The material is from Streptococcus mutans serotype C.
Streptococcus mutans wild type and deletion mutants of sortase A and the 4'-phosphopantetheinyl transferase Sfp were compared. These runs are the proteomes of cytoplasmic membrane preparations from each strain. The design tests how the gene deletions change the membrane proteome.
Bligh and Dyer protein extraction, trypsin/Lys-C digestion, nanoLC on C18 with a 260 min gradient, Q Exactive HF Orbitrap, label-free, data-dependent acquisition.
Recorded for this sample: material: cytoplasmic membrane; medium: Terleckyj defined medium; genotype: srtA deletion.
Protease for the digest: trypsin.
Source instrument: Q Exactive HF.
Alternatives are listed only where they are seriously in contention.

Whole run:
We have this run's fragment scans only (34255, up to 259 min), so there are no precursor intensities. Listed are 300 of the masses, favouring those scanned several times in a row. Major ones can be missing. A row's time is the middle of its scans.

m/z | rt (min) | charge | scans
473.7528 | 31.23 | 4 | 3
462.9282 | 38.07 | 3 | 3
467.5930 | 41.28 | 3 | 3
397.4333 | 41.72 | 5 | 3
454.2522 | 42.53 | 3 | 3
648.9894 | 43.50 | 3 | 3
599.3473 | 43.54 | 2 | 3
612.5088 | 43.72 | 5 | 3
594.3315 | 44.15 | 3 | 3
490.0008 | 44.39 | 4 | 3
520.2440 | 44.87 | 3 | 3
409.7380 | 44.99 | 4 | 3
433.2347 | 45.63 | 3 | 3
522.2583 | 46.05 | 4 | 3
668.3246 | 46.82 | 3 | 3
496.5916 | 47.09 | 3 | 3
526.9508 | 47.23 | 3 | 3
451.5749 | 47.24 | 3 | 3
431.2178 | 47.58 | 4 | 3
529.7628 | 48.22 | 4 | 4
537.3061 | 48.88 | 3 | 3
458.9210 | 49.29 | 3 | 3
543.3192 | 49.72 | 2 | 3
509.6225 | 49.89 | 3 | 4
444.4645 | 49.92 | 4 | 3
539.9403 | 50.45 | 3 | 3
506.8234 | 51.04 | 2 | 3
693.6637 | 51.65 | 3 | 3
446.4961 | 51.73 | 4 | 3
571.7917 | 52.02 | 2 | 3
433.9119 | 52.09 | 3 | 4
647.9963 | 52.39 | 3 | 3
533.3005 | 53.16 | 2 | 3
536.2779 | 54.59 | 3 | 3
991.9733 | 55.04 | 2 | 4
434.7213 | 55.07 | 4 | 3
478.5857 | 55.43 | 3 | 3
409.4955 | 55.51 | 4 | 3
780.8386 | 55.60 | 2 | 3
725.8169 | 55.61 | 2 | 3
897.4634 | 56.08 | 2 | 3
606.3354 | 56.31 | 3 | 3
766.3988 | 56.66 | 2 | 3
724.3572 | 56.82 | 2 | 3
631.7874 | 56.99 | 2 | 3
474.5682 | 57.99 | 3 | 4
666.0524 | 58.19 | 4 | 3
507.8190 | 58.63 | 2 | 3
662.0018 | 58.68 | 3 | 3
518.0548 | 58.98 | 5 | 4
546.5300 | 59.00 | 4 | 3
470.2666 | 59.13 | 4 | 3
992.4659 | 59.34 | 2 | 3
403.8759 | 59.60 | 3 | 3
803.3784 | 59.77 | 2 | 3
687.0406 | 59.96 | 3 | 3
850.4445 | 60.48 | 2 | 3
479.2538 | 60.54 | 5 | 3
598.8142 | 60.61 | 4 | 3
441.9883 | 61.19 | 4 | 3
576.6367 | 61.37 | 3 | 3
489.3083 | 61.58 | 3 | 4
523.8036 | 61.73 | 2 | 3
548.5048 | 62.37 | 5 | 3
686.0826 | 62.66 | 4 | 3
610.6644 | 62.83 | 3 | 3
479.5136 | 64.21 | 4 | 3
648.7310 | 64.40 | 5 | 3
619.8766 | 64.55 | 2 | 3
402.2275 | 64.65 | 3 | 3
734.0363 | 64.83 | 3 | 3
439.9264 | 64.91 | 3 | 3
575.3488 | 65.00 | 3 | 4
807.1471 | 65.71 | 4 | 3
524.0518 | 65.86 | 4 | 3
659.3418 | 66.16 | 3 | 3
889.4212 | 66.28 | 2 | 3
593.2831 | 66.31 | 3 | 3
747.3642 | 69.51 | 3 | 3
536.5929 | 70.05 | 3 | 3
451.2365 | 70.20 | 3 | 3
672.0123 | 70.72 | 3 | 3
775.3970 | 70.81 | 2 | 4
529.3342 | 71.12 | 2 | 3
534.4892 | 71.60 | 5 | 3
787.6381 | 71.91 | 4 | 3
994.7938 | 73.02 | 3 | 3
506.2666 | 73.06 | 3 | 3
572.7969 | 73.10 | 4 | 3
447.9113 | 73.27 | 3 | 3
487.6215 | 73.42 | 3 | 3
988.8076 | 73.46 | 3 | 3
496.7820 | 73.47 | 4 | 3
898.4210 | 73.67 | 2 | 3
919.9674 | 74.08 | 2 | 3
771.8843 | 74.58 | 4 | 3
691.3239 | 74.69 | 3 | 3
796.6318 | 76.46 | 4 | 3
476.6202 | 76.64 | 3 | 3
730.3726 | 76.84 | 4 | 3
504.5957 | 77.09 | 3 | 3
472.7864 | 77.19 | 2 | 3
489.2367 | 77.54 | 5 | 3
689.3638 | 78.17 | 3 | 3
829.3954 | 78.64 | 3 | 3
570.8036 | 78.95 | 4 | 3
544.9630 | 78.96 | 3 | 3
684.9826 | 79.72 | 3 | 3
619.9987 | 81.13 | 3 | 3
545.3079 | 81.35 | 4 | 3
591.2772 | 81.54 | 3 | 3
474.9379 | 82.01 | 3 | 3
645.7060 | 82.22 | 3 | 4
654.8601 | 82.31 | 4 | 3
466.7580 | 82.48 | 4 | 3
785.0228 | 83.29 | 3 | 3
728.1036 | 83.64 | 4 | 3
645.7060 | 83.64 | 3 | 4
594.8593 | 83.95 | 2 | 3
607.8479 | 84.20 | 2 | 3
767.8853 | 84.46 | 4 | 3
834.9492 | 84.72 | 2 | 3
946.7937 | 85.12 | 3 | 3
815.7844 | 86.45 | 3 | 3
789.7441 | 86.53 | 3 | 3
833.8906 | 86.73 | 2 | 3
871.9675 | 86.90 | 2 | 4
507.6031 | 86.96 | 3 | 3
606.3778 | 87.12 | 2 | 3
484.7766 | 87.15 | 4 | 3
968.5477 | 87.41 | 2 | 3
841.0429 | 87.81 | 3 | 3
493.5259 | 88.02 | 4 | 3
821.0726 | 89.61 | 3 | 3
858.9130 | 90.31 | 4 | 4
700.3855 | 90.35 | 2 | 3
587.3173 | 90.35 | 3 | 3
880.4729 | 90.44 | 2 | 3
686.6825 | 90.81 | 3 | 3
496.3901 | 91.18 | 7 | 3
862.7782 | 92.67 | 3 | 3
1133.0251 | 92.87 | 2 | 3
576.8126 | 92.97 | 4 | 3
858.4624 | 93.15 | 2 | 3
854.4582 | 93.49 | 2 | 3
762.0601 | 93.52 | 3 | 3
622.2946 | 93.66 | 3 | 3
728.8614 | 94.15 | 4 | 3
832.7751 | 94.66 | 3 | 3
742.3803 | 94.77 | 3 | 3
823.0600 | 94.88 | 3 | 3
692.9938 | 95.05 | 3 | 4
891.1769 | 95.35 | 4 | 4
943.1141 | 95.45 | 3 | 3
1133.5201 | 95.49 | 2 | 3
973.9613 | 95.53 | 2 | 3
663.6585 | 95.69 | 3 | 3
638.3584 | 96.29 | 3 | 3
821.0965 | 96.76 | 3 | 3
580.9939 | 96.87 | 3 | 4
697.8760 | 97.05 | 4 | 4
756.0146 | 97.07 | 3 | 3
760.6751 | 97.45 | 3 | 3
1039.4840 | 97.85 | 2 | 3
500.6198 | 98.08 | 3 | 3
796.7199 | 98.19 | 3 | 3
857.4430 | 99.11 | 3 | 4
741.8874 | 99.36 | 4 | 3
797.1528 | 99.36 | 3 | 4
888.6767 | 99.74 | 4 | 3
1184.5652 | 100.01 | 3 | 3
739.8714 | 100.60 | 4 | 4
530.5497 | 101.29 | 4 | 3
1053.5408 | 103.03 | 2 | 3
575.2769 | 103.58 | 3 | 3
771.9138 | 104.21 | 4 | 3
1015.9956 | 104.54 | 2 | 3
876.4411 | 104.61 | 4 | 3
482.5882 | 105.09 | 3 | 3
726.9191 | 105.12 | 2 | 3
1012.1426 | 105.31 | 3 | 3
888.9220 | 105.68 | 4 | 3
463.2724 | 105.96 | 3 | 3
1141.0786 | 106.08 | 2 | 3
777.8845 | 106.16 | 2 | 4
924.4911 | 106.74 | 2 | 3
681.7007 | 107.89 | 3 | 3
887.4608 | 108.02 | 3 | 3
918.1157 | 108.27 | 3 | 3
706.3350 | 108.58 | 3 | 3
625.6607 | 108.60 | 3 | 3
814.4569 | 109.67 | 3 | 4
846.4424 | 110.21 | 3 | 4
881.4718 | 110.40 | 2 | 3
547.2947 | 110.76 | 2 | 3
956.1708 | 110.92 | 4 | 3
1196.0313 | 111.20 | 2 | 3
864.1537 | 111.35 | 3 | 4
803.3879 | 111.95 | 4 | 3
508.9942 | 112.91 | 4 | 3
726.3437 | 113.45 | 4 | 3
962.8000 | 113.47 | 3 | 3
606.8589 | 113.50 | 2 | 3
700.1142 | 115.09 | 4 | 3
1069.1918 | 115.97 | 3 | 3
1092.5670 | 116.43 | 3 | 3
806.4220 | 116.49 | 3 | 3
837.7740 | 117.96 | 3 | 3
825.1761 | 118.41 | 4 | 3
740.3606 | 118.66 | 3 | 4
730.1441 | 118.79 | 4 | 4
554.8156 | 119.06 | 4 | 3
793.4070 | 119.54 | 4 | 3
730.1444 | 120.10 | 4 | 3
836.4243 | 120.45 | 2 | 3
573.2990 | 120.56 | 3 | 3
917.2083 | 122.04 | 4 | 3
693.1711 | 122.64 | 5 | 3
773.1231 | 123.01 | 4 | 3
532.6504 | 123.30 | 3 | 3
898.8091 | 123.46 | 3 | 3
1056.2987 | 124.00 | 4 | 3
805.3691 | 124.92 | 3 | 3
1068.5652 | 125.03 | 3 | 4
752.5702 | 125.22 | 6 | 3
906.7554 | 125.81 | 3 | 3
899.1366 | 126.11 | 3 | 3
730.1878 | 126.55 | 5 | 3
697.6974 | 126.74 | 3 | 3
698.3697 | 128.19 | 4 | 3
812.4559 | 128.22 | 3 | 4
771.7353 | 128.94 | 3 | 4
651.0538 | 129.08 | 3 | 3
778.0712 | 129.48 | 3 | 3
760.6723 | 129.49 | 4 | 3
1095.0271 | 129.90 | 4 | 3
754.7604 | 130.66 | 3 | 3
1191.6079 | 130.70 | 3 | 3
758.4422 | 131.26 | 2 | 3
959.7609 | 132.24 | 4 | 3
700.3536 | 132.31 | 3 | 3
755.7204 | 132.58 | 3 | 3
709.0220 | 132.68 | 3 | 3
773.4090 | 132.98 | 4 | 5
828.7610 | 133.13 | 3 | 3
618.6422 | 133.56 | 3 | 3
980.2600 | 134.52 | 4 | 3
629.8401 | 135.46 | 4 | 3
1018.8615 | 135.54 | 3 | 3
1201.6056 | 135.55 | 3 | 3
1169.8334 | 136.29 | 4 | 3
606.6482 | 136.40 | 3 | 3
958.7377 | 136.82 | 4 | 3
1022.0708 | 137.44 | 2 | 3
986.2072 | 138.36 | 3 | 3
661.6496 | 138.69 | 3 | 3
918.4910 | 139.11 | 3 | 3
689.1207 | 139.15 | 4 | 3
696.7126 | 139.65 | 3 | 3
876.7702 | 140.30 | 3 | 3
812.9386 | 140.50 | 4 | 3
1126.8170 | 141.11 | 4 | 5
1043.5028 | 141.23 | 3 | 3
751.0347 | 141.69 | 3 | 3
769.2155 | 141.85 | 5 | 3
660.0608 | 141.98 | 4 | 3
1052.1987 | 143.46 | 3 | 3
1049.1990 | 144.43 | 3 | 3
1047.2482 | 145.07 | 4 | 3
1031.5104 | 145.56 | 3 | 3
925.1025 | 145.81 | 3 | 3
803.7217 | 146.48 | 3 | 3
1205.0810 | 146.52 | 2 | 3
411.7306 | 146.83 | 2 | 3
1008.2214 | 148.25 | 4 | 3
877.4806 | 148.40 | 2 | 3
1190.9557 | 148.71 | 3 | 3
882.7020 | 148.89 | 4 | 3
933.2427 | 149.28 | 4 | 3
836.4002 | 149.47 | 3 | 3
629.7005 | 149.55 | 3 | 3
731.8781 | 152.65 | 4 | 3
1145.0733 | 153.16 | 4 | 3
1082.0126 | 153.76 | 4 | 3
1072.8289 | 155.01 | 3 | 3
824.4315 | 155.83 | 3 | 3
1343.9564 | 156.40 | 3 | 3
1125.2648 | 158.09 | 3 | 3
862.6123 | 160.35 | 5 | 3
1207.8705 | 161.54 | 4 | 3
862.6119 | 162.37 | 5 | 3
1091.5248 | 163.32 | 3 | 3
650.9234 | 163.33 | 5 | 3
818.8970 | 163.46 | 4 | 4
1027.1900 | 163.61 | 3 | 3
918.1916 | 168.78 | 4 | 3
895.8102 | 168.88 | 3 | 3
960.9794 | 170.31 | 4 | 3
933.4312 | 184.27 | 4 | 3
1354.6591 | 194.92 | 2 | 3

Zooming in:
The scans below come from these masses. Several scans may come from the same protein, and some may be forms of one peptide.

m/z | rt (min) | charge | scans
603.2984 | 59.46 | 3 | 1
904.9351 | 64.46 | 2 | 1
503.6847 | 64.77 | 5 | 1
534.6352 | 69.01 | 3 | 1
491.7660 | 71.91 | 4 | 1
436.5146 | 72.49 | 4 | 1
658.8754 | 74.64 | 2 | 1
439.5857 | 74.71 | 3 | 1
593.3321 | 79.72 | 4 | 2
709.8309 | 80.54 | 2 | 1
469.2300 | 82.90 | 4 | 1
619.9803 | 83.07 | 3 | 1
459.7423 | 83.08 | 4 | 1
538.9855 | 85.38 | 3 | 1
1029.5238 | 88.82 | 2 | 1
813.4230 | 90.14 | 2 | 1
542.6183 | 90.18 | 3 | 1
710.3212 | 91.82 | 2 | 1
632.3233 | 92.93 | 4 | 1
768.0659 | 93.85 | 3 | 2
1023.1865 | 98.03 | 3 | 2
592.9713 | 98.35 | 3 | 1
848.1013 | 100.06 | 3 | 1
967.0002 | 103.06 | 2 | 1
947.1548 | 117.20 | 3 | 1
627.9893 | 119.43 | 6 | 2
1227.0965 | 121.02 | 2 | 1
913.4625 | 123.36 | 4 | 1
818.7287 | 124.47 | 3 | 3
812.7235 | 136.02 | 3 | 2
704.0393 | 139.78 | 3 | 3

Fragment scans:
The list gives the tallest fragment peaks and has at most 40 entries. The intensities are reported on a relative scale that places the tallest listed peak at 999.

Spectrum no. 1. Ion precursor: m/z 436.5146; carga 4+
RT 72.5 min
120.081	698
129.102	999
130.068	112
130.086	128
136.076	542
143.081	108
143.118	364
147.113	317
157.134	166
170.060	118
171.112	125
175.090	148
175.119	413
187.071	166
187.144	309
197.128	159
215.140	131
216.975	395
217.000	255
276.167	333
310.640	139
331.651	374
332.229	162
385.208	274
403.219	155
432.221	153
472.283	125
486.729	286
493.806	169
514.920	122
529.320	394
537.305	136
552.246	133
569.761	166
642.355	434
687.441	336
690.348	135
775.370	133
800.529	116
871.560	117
Peptide candidates:
  STITIGLADALNKIGKK [high, 99%]
Interpreted peaks: 129.102 = y(1)-H2O, 130.086 = y(1)-NH3, 147.113 = y(1), 332.229 = y(3), 385.208 = b(4)-H2O, 403.219 = b(4), 493.806 = y(9)++, 529.320 = y(10)++, 687.441 = y(6), 800.529 = y(7), 871.560 = y(8)

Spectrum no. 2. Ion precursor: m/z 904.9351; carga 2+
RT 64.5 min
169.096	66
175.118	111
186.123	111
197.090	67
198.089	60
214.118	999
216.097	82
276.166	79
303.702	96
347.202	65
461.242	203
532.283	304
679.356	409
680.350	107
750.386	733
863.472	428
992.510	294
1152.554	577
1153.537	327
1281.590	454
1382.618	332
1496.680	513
Peptide candidates:
  VNVNTEC(cam)Q(deam)IAFANATR [high, 99%]
Interpreted peaks: 175.118 = y(1), 186.123 = a(2), 197.090 = b(2)-NH3, 198.089 = internal-NT-H2O, 214.118 = b(2), 216.097 = internal-NT, 276.166 = y(2), 347.202 = y(3), 461.242 = y(4), 532.283 = y(5), 679.356 = y(6), 750.386 = y(7), 863.472 = y(8), 992.510 = y(9), 1152.554 = y(10), 1281.590 = y(11), 1382.618 = y(12), 1496.680 = y(13)

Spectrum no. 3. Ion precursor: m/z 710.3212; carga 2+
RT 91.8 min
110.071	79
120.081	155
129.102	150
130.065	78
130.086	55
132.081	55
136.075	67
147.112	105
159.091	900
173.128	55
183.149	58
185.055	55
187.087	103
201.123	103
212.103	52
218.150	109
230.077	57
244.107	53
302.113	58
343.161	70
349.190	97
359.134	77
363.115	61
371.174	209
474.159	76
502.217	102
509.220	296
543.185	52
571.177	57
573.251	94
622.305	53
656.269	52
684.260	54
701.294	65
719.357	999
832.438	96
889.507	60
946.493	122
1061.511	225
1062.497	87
Peptide candidates:
  N(deam)GWDNLPIC(cam)MAK [fairly high, 95%]
Interpreted peaks: 129.102 = y(1)-H2O, 130.086 = y(1)-NH3, 147.112 = y(1), 159.091 = immonium W, 201.123 = y(2)-NH3, 218.150 = y(2), 230.077 = internal-DN, 244.107 = internal-GW, 302.113 = internal-WD, 343.161 = internal-DNL, 349.190 = y(3), 359.134 = b(3), 363.115 = internal-C(cam)MA, 371.174 = internal-PIC(cam), 474.159 = b(4), 502.217 = internal-PIC(cam)M, 509.220 = y(4), 571.177 = b(5)-NH3, 573.251 = internal-PIC(cam)MA, 622.305 = y(5), 684.260 = b(6)-NH3, 701.294 = b(6), 719.357 = y(6), 832.438 = y(7), 1061.511 = y(9)

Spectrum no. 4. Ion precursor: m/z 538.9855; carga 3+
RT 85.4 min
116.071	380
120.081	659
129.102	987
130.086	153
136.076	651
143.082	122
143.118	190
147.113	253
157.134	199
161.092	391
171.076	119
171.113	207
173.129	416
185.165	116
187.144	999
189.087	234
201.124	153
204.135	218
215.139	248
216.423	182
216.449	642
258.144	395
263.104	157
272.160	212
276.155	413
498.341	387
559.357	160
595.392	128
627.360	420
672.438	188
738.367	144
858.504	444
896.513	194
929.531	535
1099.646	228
Against scan 1, the neutral mass is about 128.09 Da lighter. Recurring here: scan 1's y(1). Moved by the same mass: scan 1's y(3) to 204.135 (y(2) here), y(6) to 559.357 (y(5) here), y(7) to 672.438 (y(6) here).
Peptide candidates:
  STITIGLADALNKIGK [high, 99%]
Interpreted peaks: 129.102 = y(1)-H2O, 130.086 = y(1)-NH3, 147.113 = y(1), 161.092 = a(2), 171.076 = b(2)-H2O, 189.087 = b(2), 204.135 = y(2), 272.160 = internal-TIG, 559.357 = y(5), 672.438 = y(6), 858.504 = y(8), 1099.646 = y(11)

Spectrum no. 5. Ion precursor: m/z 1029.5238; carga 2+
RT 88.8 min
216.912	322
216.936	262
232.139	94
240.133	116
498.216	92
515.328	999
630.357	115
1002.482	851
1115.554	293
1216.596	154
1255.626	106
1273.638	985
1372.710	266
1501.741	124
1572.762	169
Peptide candidates:
  GISVEAEVGTIGGEEDGIIGR [high, 99%]
Interpreted peaks: 232.139 = y(2), 240.133 = b(3)-H2O, 515.328 = y(5), 630.357 = y(6), 1002.482 = y(10), 1115.554 = y(11), 1216.596 = y(12), 1255.626 = y(13)-H2O, 1273.638 = y(13), 1372.710 = y(14), 1501.741 = y(15), 1572.762 = y(16)

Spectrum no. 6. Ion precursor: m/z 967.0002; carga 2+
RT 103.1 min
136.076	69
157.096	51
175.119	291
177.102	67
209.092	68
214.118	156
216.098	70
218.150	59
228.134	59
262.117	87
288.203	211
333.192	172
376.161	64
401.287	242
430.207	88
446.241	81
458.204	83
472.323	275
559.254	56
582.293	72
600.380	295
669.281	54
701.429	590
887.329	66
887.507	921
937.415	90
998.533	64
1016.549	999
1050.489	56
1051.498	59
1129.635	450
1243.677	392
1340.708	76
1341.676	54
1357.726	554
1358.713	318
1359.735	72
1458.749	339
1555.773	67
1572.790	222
Peptide candidates:
  VGGFNTNNLEWTQAILR [high, 99%]
Interpreted peaks: 157.096 = b(2), 175.119 = y(1), 214.118 = b(3), 216.098 = internal-NT, 228.134 = internal-NL, 262.117 = internal-FN, 288.203 = y(2), 376.161 = internal-GGFN, 401.287 = y(3), 458.204 = b(5)-NH3, 472.323 = y(4), 559.254 = b(6)-NH3, 600.380 = y(5), 701.429 = y(6), 887.507 = y(7), 998.533 = y(8)-H2O, 1016.549 = y(8), 1129.635 = y(9), 1243.677 = y(10), 1357.726 = y(11), 1555.773 = y(13)-NH3

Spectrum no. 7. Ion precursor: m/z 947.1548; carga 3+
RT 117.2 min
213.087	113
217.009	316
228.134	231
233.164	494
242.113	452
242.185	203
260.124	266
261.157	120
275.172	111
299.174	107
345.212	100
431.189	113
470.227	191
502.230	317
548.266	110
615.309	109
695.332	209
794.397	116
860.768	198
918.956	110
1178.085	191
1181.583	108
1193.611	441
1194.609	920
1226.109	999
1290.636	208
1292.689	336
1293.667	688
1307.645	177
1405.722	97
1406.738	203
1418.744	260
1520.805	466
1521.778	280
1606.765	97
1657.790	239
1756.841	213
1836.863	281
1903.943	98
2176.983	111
Peptide candidates:
  FLKPGFEAITEAVEERIDVFGSEGKA [fairly high, 90%]
Interpreted peaks: 233.164 = a(2), 261.157 = b(2), 275.172 = y(3), 431.189 = internal-PGFE, 502.230 = internal-PGFEA, 548.266 = y(6), 615.309 = internal-PGFEAI, 695.332 = y(7), 794.397 = y(8), 918.956 = y(17)++, 1226.109 = y(23)++, 1290.636 = y(12)-NH3, 1307.645 = y(12), 1836.863 = y(17)

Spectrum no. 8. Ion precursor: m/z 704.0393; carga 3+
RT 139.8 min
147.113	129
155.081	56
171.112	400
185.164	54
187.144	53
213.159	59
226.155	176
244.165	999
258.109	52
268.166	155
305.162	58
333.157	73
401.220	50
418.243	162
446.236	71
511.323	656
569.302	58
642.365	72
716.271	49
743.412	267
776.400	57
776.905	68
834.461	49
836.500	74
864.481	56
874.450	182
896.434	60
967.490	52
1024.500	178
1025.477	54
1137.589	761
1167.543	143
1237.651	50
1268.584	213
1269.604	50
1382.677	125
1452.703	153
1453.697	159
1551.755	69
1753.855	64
Peptide candidates:
  LGAGFIVALTGDVMTMPGLPK plus a sodium ion in place of a proton (+21.982 Da), site not determined [fairly high, 90%]
Interpreted peaks: 147.113 = y(1), 155.081 = internal-PG, 171.112 = b(2), 185.164 = internal-IV-CO, 213.159 = internal-IV, 226.155 = y(2)-H2O, 244.165 = y(2), 268.166 = internal-PGL, 333.157 = internal-GAGF, 418.243 = a(5), 446.236 = b(5), 511.323 = y(5), 642.365 = y(6), 743.412 = y(7), 776.400 = y(15)++, 776.905 = y(15)++ 13C, 874.450 = y(8), 1137.589 = b(12), 1167.543 = y(11), 1268.584 = y(12), 1452.703 = y(14), 1453.697 = y(14) 13C, 1753.855 = b(18)

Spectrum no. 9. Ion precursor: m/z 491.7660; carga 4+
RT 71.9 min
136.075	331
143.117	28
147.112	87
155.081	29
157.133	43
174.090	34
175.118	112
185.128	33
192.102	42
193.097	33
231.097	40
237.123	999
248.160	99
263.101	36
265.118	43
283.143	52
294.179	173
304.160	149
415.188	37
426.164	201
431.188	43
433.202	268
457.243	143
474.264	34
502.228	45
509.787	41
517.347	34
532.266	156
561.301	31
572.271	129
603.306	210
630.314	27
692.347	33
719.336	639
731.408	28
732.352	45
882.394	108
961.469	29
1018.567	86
Peptide candidates:
  KFLKPGFEAITEAVEER [high, 99%]
Interpreted peaks: 175.118 = y(1), 304.160 = y(2), 415.188 = y(3)-H2O, 431.188 = internal-PGFE, 433.202 = y(3), 474.264 = b(8)++, 502.228 = internal-PGFEA, 509.787 = b(9)++, 517.347 = b(4), 532.266 = y(4), 603.306 = y(5), 732.352 = y(6), 1018.567 = b(9)
Further peaks fit a co-eluting peptide: TYFDYFK/2 at m/z 492.23, with 147.112 = y(1), 265.118 = b(2), 294.179 = y(2), 457.243 = y(3), 572.271 = y(4), 719.336 = y(5), 882.394 = y(6)

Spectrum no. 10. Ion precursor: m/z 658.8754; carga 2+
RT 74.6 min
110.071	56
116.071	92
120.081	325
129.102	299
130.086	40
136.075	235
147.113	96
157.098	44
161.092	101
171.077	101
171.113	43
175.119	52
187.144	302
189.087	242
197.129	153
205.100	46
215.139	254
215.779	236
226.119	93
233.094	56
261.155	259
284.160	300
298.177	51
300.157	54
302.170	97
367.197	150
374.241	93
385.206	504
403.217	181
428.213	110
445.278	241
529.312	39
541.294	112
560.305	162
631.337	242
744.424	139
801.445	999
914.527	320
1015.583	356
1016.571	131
Relative to scan 4, the neutral mass is about 298.20 Da lighter. Shared peaks include that scan's b(2) and y(1). Moved by the same mass: that scan's y(5) to 261.155 (y(2) here), y(6) to 374.241 (y(3) here), y(8) to 560.305 (y(5) here), y(11) to 801.445 (y(8) here).
Peptide candidates:
  STITIGLADALNK [high, 99%]
Interpreted peaks: 129.102 = y(1)-H2O, 130.086 = y(1)-NH3, 147.113 = y(1), 161.092 = a(2), 171.077 = b(2)-H2O, 171.113 = internal-IG, 187.144 = internal-TI-CO, 189.087 = b(2), 197.129 = internal-TI-H2O, 215.139 = internal-TI, 261.155 = y(2), 284.160 = b(3)-H2O, 300.157 = internal-LAD, 302.170 = b(3), 374.241 = y(3), 385.206 = b(4)-H2O, 403.217 = b(4), 445.278 = y(4), 560.305 = y(5), 631.337 = y(6), 744.424 = y(7), 801.445 = y(8), 914.527 = y(9), 1015.583 = y(10)

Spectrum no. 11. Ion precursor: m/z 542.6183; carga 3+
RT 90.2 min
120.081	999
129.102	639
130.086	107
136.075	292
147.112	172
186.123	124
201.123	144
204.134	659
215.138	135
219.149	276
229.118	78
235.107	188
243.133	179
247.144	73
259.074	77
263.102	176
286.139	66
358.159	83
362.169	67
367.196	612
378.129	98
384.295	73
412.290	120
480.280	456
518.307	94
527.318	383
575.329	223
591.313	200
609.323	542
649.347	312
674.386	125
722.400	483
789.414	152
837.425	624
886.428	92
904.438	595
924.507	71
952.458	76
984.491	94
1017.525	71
Peptide candidates:
  KLGIDFDDLELYGK [high, 99%]
Interpreted peaks: 120.081 = immonium F, 129.102 = y(1)-H2O, 130.086 = y(1)-NH3, 136.075 = immonium Y, 147.112 = y(1), 186.123 = y(2)-H2O, 201.123 = internal-ID-CO, 204.134 = y(2), 215.138 = internal-LE-CO, 229.118 = internal-ID, 235.107 = internal-DF-CO, 243.133 = internal-LE, 263.102 = internal-DF, 286.139 = internal-GID, 358.159 = internal-DLE, 367.196 = y(3), 378.129 = internal-DFD, 384.295 = a(4), 412.290 = b(4), 480.280 = y(4), 527.318 = b(5), 591.313 = y(5)-H2O, 609.323 = y(5), 674.386 = b(6), 722.400 = y(6), 789.414 = b(7), 837.425 = y(7), 886.428 = b(8)-H2O, 904.438 = b(8), 952.458 = y(8), 1017.525 = b(9)

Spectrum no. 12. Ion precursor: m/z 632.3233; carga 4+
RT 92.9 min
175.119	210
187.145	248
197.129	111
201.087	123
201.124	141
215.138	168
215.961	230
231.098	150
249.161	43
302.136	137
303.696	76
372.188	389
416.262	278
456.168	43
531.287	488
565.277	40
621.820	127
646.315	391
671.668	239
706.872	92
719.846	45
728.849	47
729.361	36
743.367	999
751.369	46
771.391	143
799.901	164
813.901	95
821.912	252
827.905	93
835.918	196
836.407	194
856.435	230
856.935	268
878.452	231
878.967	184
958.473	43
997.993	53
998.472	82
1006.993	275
Peptide candidates: unknown

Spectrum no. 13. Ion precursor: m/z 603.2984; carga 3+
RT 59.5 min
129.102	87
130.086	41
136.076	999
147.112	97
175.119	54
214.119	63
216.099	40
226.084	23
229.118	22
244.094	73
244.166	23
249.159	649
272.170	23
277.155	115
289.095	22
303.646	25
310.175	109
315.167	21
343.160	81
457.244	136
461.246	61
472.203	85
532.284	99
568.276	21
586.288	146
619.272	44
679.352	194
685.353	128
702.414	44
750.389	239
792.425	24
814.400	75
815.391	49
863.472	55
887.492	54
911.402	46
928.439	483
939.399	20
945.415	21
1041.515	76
Against scan 2, this peptide measures about 0.98 Da lighter. Recurring here: that scan's b(2), y(1), y(4), y(5), y(6), y(7) and y(8).
Peptide candidates:
  VNVNTEC(cam)QIAFANATR [fairly high, 90%]
Interpreted peaks: 175.119 = y(1), 214.119 = b(2), 461.246 = y(4), 532.284 = y(5), 679.352 = y(6), 750.389 = y(7), 863.472 = y(8), 945.415 = b(8)

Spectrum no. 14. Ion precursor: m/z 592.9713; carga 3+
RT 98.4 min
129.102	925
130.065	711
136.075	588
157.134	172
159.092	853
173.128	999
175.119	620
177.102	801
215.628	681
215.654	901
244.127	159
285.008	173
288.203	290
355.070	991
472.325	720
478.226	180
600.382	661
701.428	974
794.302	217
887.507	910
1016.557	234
Compared with scan 6, this peptide measures about 156.09 Da lighter. Shared peaks include scan 6's y(1), y(2), y(4), y(5), y(6), y(7) and y(8).
Peptide candidates:
  GFNTNNLEWTQAILR [high, 99%]
Interpreted peaks: 159.092 = immonium W, 175.119 = y(1), 177.102 = a(2), 288.203 = y(2), 472.325 = y(4), 600.382 = y(5), 701.428 = y(6), 887.507 = y(7), 1016.557 = y(8)

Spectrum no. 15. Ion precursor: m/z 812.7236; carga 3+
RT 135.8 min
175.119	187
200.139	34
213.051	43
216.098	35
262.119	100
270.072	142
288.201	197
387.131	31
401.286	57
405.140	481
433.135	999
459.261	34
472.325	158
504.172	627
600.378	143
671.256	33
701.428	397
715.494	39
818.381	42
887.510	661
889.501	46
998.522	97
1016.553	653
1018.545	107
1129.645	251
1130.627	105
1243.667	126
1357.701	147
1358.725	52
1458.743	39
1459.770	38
Relative to scan 6, this peptide measures about 503.16 Da heavier. Recurring here: that scan's y(4), y(5), y(6), y(7), y(8), y(9), y(10) and y(11).
Peptide candidates:
  DN(-nh3)GYAVGGFNTNNLEWTQAILR [medium, 70%]
  other [very low, 30%]
Interpreted peaks: 175.119 = y(1), 213.051 = b(2), 216.098 = internal-NT, 262.119 = internal-FN, 270.072 = b(3), 288.201 = y(2), 401.286 = y(3), 405.140 = a(4), 433.135 = b(4), 472.325 = y(4), 504.172 = b(5), 600.378 = y(5), 701.428 = y(6), 887.510 = y(7), 1016.553 = y(8), 1129.645 = y(9), 1243.667 = y(10), 1357.701 = y(11)

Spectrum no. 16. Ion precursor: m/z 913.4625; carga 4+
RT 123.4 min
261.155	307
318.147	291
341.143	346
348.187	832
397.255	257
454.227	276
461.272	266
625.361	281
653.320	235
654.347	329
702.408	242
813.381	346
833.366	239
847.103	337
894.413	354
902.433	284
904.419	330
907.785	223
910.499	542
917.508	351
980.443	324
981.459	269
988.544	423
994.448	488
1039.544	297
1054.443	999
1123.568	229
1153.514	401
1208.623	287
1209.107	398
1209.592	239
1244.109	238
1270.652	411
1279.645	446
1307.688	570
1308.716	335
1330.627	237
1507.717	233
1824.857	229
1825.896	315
Peptide candidates:
  AM(ox)VETGIDFLAAGIGNIHGPYPANWEGLDLDHLK [fairly high, 90%]
Interpreted peaks: 318.147 = b(3), 397.255 = y(3), 625.361 = y(5), 654.347 = b(7)-CH4SO, 833.366 = b(8), 904.419 = y(16)-NH3++, 910.499 = y(8), 980.443 = b(9), 981.459 = y(17)++, 1039.544 = y(9), 1123.568 = y(20)++, 1208.623 = y(22)++, 1244.109 = y(23)++, 1270.652 = y(24)-H2O++, 1279.645 = y(24)++, 1824.857 = y(16), 1825.896 = prec++

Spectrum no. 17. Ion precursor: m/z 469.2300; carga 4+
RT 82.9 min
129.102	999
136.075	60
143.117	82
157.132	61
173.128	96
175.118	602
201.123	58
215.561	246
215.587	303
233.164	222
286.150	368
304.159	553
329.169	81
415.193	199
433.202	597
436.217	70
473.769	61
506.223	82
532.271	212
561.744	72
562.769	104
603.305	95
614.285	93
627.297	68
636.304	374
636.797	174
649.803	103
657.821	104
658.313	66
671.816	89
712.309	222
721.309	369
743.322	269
Peptide candidates:
  FLKPGFEAITEAVEER + a calcium ion in place of two protons (+37.947 Da) (site open) [low, 40%]
  other [low, 60%]
Interpreted peaks: 175.118 = y(1), 233.164 = a(2), 286.150 = y(2)-H2O, 304.159 = y(2), 415.193 = y(3)-H2O, 433.202 = y(3), 532.271 = y(4), 562.769 = b(10)-H2O++, 603.305 = y(5), 627.297 = b(11)-H2O++, 636.304 = b(11)++, 671.816 = b(12)++, 743.322 = y(13)++

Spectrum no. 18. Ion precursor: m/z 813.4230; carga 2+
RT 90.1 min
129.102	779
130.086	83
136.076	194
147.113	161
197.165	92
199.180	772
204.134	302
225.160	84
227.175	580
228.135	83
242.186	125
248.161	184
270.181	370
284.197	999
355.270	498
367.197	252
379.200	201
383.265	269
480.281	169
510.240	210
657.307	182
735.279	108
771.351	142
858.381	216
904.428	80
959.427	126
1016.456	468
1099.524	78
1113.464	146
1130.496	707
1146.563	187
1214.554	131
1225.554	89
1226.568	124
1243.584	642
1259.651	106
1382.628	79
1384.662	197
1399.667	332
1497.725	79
The same neutral mass as scan 11, in a different charge state and at about the same time. The peaks in common include scan 11's y(1), y(2), y(3) and y(4).
Peptide candidates:
  KLGIDFDDLELYGK [high, 99%]
Interpreted peaks: 129.102 = y(1)-H2O, 130.086 = y(1)-NH3, 136.076 = immonium Y, 147.113 = y(1), 204.134 = y(2), 225.160 = b(2)-NH3, 242.186 = b(2), 367.197 = y(3), 480.281 = y(4), 1099.524 = y(9), 1146.563 = b(10), 1214.554 = y(10), 1259.651 = b(11), 1384.662 = y(12)
Further peaks fit a co-eluting peptide: ILGVLNGTSNFMMTK/2 at m/z 813.42, with 227.175 = b(2), 248.161 = y(2), 284.197 = b(3), 379.200 = y(3), 383.265 = b(4), 510.240 = y(4), 657.307 = y(5), 771.351 = y(6), 858.381 = y(7), 959.427 = y(8), 1016.456 = y(9), 1130.496 = y(10), 1243.584 = y(11), 1399.667 = y(13)

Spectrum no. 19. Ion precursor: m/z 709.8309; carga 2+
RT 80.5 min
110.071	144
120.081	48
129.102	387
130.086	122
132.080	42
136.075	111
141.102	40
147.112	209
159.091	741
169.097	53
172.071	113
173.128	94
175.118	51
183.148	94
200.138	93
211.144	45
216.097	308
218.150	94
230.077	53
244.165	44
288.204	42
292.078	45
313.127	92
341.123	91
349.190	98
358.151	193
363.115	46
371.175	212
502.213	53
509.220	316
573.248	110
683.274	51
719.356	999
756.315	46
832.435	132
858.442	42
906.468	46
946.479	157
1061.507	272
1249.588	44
Relative to scan 3, the neutral mass is about 0.98 Da lighter. Shared peaks include that scan's y(1), y(2), y(3), y(4), y(6), y(7) and y(9). Moved by the same mass: that scan's b(3) to 358.151.
Peptide candidates:
  NGWDNLPIC(cam)MAK [high, 99%]
Interpreted peaks: 129.102 = y(1)-H2O, 130.086 = y(1)-NH3, 147.112 = y(1), 159.091 = immonium W, 172.071 = b(2), 183.148 = internal-LP-CO, 200.138 = y(2)-H2O, 211.144 = internal-LP, 218.150 = y(2), 230.077 = internal-DN, 292.078 = internal-C(cam)M, 341.123 = b(3)-NH3, 349.190 = y(3), 358.151 = b(3), 363.115 = internal-C(cam)MA, 371.175 = internal-PIC(cam), 502.213 = internal-PIC(cam)M, 509.220 = y(4), 573.248 = internal-PIC(cam)MA, 683.274 = b(6)-NH3, 719.356 = y(6), 832.435 = y(7), 946.479 = y(8), 1061.507 = y(9)

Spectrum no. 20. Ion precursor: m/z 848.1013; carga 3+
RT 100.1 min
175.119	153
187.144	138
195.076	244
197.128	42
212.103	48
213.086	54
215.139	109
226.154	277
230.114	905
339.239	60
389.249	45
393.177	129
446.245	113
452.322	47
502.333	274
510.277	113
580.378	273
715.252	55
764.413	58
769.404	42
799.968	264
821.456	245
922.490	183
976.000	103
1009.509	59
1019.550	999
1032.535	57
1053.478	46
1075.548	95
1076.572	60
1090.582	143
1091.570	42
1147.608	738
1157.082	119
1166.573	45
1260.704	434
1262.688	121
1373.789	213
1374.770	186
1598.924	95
Peptide candidates:
  TQYSFSDDPKLLGAPTGFDITIR [high, 99%]
Interpreted peaks: 175.119 = y(1), 187.144 = internal-IT-CO, 197.128 = internal-IT-H2O, 212.103 = b(2)-H2O, 213.086 = b(2)-NH3, 215.139 = internal-IT, 226.154 = internal-PK, 230.114 = b(2), 339.239 = internal-PKL, 389.249 = y(3), 393.177 = b(3), 452.322 = internal-PKLL, 502.333 = y(4), 510.277 = y(9)++, 580.378 = internal-PKLLGA, 799.968 = y(15)++, 821.456 = y(7), 922.490 = y(8), 1019.550 = y(9), 1075.548 = y(20)++, 1090.582 = y(10), 1147.608 = y(11), 1157.082 = y(21)++, 1260.704 = y(12), 1373.789 = y(13), 1598.924 = y(15)

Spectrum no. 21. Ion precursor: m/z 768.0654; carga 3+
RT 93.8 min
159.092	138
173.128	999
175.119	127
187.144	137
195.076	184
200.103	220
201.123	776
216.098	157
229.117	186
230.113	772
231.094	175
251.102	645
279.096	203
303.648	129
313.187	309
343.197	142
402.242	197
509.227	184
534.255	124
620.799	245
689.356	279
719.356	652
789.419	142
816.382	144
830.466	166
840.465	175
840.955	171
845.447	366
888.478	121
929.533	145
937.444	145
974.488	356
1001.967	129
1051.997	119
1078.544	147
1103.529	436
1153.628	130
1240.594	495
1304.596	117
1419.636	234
Peptide candidates:
  TQIAQIVKN(deam)GWDNLPIC(cam)MAK with an M+1 precursor [medium, 80%]
  other [very low, 20%]
Interpreted peaks: 159.092 = immonium W, 201.123 = y(2)-NH3, 230.113 = b(2), 313.187 = internal-QIA, 343.197 = b(3), 719.356 = y(6), 1419.636 = y(12)

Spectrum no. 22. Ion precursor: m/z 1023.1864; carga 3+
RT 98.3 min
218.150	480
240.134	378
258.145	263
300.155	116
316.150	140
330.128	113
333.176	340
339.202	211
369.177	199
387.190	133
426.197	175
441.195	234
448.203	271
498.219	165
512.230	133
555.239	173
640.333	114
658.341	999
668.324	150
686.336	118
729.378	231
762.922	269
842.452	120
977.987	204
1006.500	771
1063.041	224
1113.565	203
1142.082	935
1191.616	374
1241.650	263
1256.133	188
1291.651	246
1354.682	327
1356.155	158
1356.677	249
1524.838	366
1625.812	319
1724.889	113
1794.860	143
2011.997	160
Compared with scan 5, the neutral mass is about 1009.50 Da heavier. Moved by the same mass: that scan's y(2) to 1241.650 (y(12) here), y(5) to 1524.838 (y(15) here), y(10) to 2011.997 (y(20) here).
Peptide candidates:
  GISVEAEVGTIGGEEDGIIGRGELAPIDDAK [high, 99%]
Interpreted peaks: 218.150 = y(2), 240.134 = b(3)-H2O, 258.145 = b(3), 300.155 = internal-VEA, 316.150 = y(3)-NH3, 330.128 = internal-EAE, 333.176 = y(3), 339.202 = b(4)-H2O, 387.190 = internal-SVEA, 441.195 = internal-PIDD, 448.203 = y(4), 640.333 = y(6)-H2O, 658.341 = y(6), 668.324 = b(7)-H2O, 686.336 = b(7), 729.378 = y(7), 762.922 = y(15)++, 977.987 = y(19)++, 1006.500 = y(20)++, 1063.041 = y(21)++, 1142.082 = y(23)++, 1191.616 = y(24)++, 1241.650 = y(12), 1256.133 = y(25)++, 1291.651 = y(26)++, 1524.838 = y(15), 2011.997 = y(20)

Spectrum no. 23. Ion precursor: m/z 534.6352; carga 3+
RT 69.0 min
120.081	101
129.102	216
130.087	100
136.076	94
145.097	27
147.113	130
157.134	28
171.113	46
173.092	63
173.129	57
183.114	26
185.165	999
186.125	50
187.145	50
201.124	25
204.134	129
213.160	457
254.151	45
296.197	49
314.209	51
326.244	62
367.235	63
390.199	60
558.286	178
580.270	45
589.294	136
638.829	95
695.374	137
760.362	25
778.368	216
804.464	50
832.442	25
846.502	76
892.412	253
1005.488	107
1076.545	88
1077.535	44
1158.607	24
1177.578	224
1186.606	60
Peptide candidates:
  LVLVTAINPTPAGEGK with a sodium ion in place of a proton (+21.982 Da); the site is not settled [fairly high, 90%]
Interpreted peaks: 129.102 = y(1)-H2O, 130.087 = y(1)-NH3, 145.097 = internal-TA-CO, 147.113 = y(1), 173.092 = internal-TA, 173.129 = internal-VT-CO, 183.114 = internal-VT-H2O, 185.165 = a(2), 186.125 = y(2)-H2O, 201.124 = internal-VT, 204.134 = y(2), 213.160 = b(2), 296.197 = internal-LVT-H2O, 314.209 = internal-LVT, 326.244 = b(3), 580.270 = y(6), 589.294 = y(12)++, 638.829 = y(13)++, 695.374 = y(14)++, 760.362 = y(8)-H2O, 778.368 = y(8), 892.412 = y(9), 1005.488 = y(10), 1177.578 = y(12)

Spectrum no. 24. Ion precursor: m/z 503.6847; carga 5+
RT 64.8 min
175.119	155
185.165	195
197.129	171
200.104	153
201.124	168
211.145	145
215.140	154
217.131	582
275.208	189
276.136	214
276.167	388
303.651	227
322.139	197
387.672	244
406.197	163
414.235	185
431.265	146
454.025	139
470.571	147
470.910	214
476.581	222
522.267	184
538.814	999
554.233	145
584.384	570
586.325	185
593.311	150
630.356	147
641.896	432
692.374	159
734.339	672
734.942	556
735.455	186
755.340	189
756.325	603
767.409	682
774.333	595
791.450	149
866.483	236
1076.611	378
Peptide candidates:
  M(ox)KTDIEIAQSVDLRPITNVVKK [fairly high, 90%]
Interpreted peaks: 275.208 = y(2), 276.136 = b(2), 414.235 = internal-TNVV, 584.384 = y(10)++, 641.896 = y(11)++, 734.339 = b(6), 734.942 = y(13)++

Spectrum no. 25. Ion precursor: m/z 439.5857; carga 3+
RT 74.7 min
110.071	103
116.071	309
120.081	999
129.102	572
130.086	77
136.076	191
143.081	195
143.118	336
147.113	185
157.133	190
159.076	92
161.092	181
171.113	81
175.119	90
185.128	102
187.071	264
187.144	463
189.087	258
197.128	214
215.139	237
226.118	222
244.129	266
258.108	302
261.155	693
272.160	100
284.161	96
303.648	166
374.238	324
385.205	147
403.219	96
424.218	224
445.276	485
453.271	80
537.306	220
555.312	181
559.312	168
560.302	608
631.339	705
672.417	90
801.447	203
The same neutral mass as scan 10, at another charge and at about the same time. The peaks in common include that scan's b(4), y(1), y(2), y(3), y(4), y(5), y(6) and y(8).
Peptide candidates:
  STITIGLADALNK [high, 99%]
Interpreted peaks: 129.102 = y(1)-H2O, 130.086 = y(1)-NH3, 143.118 = internal-IG-CO, 147.113 = y(1), 157.133 = internal-LA-CO, 159.076 = internal-AD-CO, 161.092 = a(2), 171.113 = internal-IG, 185.128 = internal-LA, 187.071 = internal-AD, 187.144 = internal-TI-CO, 189.087 = b(2), 197.128 = internal-TI-H2O, 215.139 = internal-TI, 244.129 = y(2)-NH3, 258.108 = internal-ADA, 261.155 = y(2), 272.160 = internal-TIG, 284.161 = b(3)-H2O, 374.238 = y(3), 385.205 = b(4)-H2O, 403.219 = b(4), 445.276 = y(4), 555.312 = b(6)-H2O, 560.302 = y(5), 631.339 = y(6), 801.447 = y(8)

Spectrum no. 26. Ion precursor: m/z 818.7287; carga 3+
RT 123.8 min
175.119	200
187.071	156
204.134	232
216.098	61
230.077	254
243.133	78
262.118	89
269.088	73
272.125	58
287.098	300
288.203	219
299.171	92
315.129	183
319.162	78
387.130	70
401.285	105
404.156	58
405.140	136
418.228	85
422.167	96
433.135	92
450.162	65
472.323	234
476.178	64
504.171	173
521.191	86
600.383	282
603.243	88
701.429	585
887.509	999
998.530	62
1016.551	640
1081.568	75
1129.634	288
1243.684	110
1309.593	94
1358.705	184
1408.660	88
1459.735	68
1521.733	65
Relative to scan 6, the neutral mass is about 521.18 Da heavier. Shared peaks include that scan's y(3), y(4), y(5), y(6), y(7), y(8), y(9) and y(10).
Peptide candidates:
  DNGYAVGGFNTN(deam)NLEWTQAILR [medium, 80%]
  DNGYAVGGFNTNN(deam)LEWTQAILR [very low, 10%]
Interpreted peaks for the leading candidate: 175.119 = y(1), 216.098 = internal-NT, 230.077 = b(2), 243.133 = internal-LE, 262.118 = internal-FN, 269.088 = b(3)-H2O, 287.098 = b(3), 288.203 = y(2), 401.285 = y(3), 422.167 = a(4), 433.135 = b(4)-NH3, 450.162 = b(4), 472.323 = y(4), 504.171 = b(5)-NH3, 600.383 = y(5), 603.243 = b(6)-NH3, 701.429 = y(6), 887.509 = y(7), 1016.551 = y(8), 1129.634 = y(9), 1243.684 = y(10), 1358.705 = y(11)

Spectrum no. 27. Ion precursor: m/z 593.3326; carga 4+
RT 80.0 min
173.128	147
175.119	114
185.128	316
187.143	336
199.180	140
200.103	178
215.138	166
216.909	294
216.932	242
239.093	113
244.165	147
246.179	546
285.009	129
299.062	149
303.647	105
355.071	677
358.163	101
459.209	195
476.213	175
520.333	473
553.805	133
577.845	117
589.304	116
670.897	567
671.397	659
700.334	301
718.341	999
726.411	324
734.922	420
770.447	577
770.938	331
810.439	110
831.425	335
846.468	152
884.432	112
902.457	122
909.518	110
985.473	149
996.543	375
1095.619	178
Peptide candidates:
  MKTDIEIAQSVDLRPITNVVK [high, 99%]
Interpreted peaks: 173.128 = y(3)++, 185.128 = internal-IA, 187.143 = internal-IT-CO, 200.103 = internal-AQ, 215.138 = internal-IT, 246.179 = y(2), 459.209 = internal-TDIE, 476.213 = b(4), 520.333 = y(9)++, 577.845 = y(10)++, 589.304 = b(5), 670.897 = y(12)++, 671.397 = y(12)++ 13C, 700.334 = b(6)-H2O, 718.341 = b(6), 726.411 = y(13)-NH3++, 734.922 = y(13)++, 770.447 = y(14)++, 831.425 = b(7), 902.457 = b(8), 996.543 = y(18)-H2O++

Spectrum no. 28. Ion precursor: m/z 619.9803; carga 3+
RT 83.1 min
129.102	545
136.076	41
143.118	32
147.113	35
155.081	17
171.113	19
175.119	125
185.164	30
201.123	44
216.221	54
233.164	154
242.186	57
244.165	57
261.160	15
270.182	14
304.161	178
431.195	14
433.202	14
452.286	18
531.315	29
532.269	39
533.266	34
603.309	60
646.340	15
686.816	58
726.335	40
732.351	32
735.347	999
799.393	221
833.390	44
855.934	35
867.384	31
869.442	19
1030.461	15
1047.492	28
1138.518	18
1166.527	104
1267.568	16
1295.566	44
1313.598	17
Relative to scan 9, the neutral mass is about 106.12 Da lighter. Recurring here: scan 9's y(1), y(2), y(3), y(4), y(5) and y(6).
Peptide candidates:
  FLKPGFEAITEAVEER + a sodium ion in place of a proton (+21.982 Da) (site open) [fairly high, 90%]
Interpreted peaks: 143.118 = internal-AV-CO, 155.081 = internal-PG, 171.113 = internal-AV, 175.119 = y(1), 233.164 = a(2), 242.186 = internal-LK, 261.160 = b(2), 304.161 = y(2), 433.202 = y(3), 532.269 = y(4), 533.266 = y(14)+++, 603.309 = y(5), 686.816 = y(12)++, 726.335 = y(13)-H2O++, 732.351 = y(6), 735.347 = y(13)++, 799.393 = y(14)++, 833.390 = y(7), 855.934 = y(15)++

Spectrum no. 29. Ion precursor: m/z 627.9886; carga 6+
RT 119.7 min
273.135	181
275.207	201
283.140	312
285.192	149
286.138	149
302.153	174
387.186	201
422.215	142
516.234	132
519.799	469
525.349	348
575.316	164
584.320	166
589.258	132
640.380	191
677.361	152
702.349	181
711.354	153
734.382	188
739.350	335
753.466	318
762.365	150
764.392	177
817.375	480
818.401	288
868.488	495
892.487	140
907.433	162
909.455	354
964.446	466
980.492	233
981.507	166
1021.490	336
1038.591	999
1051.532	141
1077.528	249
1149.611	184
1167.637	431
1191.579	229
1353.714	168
Peptide candidates:
  AMVETGIDFLAAGIGNIHGPYPANWEGLDLDHLKK [fairly high, 90%]
Interpreted peaks: 275.207 = y(2), 283.140 = internal-PAN, 286.138 = internal-GID, 302.153 = b(3), 387.186 = internal-VETG, 422.215 = internal-GNIH, 519.799 = y(9)++, 525.349 = y(4), 575.316 = y(10)-H2O++, 584.320 = y(10)++, 589.258 = b(6), 640.380 = y(5), 677.361 = y(11)++, 702.349 = b(7), 734.382 = y(12)++, 753.466 = y(6), 817.375 = b(8), 868.488 = y(7), 964.446 = b(9), 1038.591 = y(9), 1077.528 = b(10), 1167.637 = y(10), 1353.714 = y(11)

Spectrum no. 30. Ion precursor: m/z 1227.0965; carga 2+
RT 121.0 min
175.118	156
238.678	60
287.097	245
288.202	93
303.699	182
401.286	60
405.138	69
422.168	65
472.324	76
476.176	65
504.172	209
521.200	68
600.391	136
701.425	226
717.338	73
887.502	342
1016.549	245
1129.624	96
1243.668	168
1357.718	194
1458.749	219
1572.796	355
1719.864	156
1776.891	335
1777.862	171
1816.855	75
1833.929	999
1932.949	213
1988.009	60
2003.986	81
Relative to scan 6, this peptide measures about 520.19 Da heavier. Recurring here: that scan's y(4), y(5), y(6), y(7), y(8), y(9), y(10) and y(11).
Peptide candidates:
  DNGYAVGGFNTNNLEWTQAILR [high, 99%]
Interpreted peaks: 175.118 = y(1), 287.097 = b(3), 288.202 = y(2), 401.286 = y(3), 472.324 = y(4), 504.172 = b(5)-NH3, 521.200 = b(5), 600.391 = y(5), 701.425 = y(6), 887.502 = y(7), 1016.549 = y(8), 1129.624 = y(9), 1243.668 = y(10), 1357.718 = y(11), 1458.749 = y(12), 1572.796 = y(13), 1719.864 = y(14), 1776.891 = y(15), 1833.929 = y(16)

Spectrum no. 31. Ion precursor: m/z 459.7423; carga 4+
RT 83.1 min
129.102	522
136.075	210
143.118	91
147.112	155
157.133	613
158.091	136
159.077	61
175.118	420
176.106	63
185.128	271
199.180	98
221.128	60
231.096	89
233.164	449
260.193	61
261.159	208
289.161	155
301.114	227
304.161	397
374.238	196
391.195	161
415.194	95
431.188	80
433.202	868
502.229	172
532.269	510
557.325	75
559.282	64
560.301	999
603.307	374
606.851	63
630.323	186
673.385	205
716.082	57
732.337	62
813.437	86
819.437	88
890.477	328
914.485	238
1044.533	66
Relative to scan 28, this peptide measures about 21.98 Da lighter. Shared peaks include scan 28's b(2), y(1), y(2), y(3), y(4) and y(5).
Peptide candidates:
  FLKPGFEAITEAVEER [high, 99%]
Interpreted peaks: 157.133 = internal-AI-CO, 158.091 = y(1)-NH3, 175.118 = y(1), 185.128 = internal-AI, 231.096 = internal-TE, 233.164 = a(2), 261.159 = b(2), 304.161 = y(2), 415.194 = y(3)-H2O, 431.188 = internal-PGFE, 433.202 = y(3), 502.229 = internal-PGFEA, 532.269 = y(4), 603.307 = y(5), 819.437 = b(7), 890.477 = b(8)

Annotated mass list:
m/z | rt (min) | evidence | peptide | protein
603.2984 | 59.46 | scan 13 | VNVNTEC(cam)QIAFANATR | fbaA
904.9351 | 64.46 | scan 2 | VNVNTEC(cam)Q(deam)IAFANATR | fbaA
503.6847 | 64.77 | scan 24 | M(ox)KTDIEIAQSVDLRPITNVVKK | fhs
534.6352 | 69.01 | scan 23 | LVLVTAINPTPAGEGK + a sodium ion in place of a proton (+21.982 Da) (site open) | fhs
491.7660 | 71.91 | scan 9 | KFLKPGFEAITEAVEER | fbaA
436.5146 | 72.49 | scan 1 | STITIGLADALNKIGKK | fhs
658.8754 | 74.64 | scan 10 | STITIGLADALNK | fhs
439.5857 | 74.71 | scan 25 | STITIGLADALNK | fhs
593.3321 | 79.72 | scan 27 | MKTDIEIAQSVDLRPITNVVK | fhs
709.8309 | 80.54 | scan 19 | NGWDNLPIC(cam)MAK | fhs
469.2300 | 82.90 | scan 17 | FLKPGFEAITEAVEER with a calcium ion in place of two protons (+37.947 Da); the site is not settled (only a guess) | fbaA, if the peptide is right
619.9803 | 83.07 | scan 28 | FLKPGFEAITEAVEER and a sodium ion in place of a proton (+21.982 Da), position not fixed by the fragments | fbaA
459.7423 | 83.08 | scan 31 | FLKPGFEAITEAVEER | fbaA
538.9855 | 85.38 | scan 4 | STITIGLADALNKIGK | fhs
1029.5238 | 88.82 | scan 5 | GISVEAEVGTIGGEEDGIIGR | fbaA
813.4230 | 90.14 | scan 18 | KLGIDFDDLELYGK | a variant or close relative of fhs
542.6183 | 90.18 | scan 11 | KLGIDFDDLELYGK | a variant or close relative of fhs
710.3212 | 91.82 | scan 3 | N(deam)GWDNLPIC(cam)MAK | fhs
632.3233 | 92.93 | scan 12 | no label | -
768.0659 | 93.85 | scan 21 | TQIAQIVKN(deam)GWDNLPIC(cam)MAK with an M+1 precursor (uncertain) | fhs, if the peptide is right
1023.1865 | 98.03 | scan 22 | GISVEAEVGTIGGEEDGIIGRGELAPIDDAK | fbaA
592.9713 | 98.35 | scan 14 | GFNTNNLEWTQAILR | fbaA
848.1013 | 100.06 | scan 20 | TQYSFSDDPKLLGAPTGFDITIR | fhs
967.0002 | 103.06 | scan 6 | VGGFNTNNLEWTQAILR | fbaA
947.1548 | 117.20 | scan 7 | FLKPGFEAITEAVEERIDVFGSEGKA | fbaA
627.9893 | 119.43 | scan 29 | AMVETGIDFLAAGIGNIHGPYPANWEGLDLDHLKK | fbaA
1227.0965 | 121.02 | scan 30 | DNGYAVGGFNTNNLEWTQAILR | fbaA
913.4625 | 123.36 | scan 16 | AM(ox)VETGIDFLAAGIGNIHGPYPANWEGLDLDHLK | fbaA
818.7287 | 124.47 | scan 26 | DNGYAVGGFNTN(deam)NLEWTQAILR (site uncertain) | fbaA
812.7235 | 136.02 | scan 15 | DN(-nh3)GYAVGGFNTNNLEWTQAILR (uncertain) | fbaA, if the peptide is right
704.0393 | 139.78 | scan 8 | LGAGFIVALTGDVMTMPGLPK and a sodium ion in place of a proton (+21.982 Da), position not fixed by the fragments | fhs

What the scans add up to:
- Scans 1, 3, 4, 8, 10, 11, 18, 19, 20, 23, 24, 25 and 27: 10 peptides of Formate--tetrahydrofolate ligase (fhs, Q59925) or of its close relatives. Scan 21 may belong here too.
- Scans 2, 5, 6, 7, 9, 13, 14, 16, 22, 26, 28, 29, 30 and 31: 11 peptides of Fructose-bisphosphate aldolase (fbaA, Q8DWG0). These scans cover residues 15-36, 130-195, 229-244 and 267-293 of its 293 residues. Scans 15 and 17 may belong here too.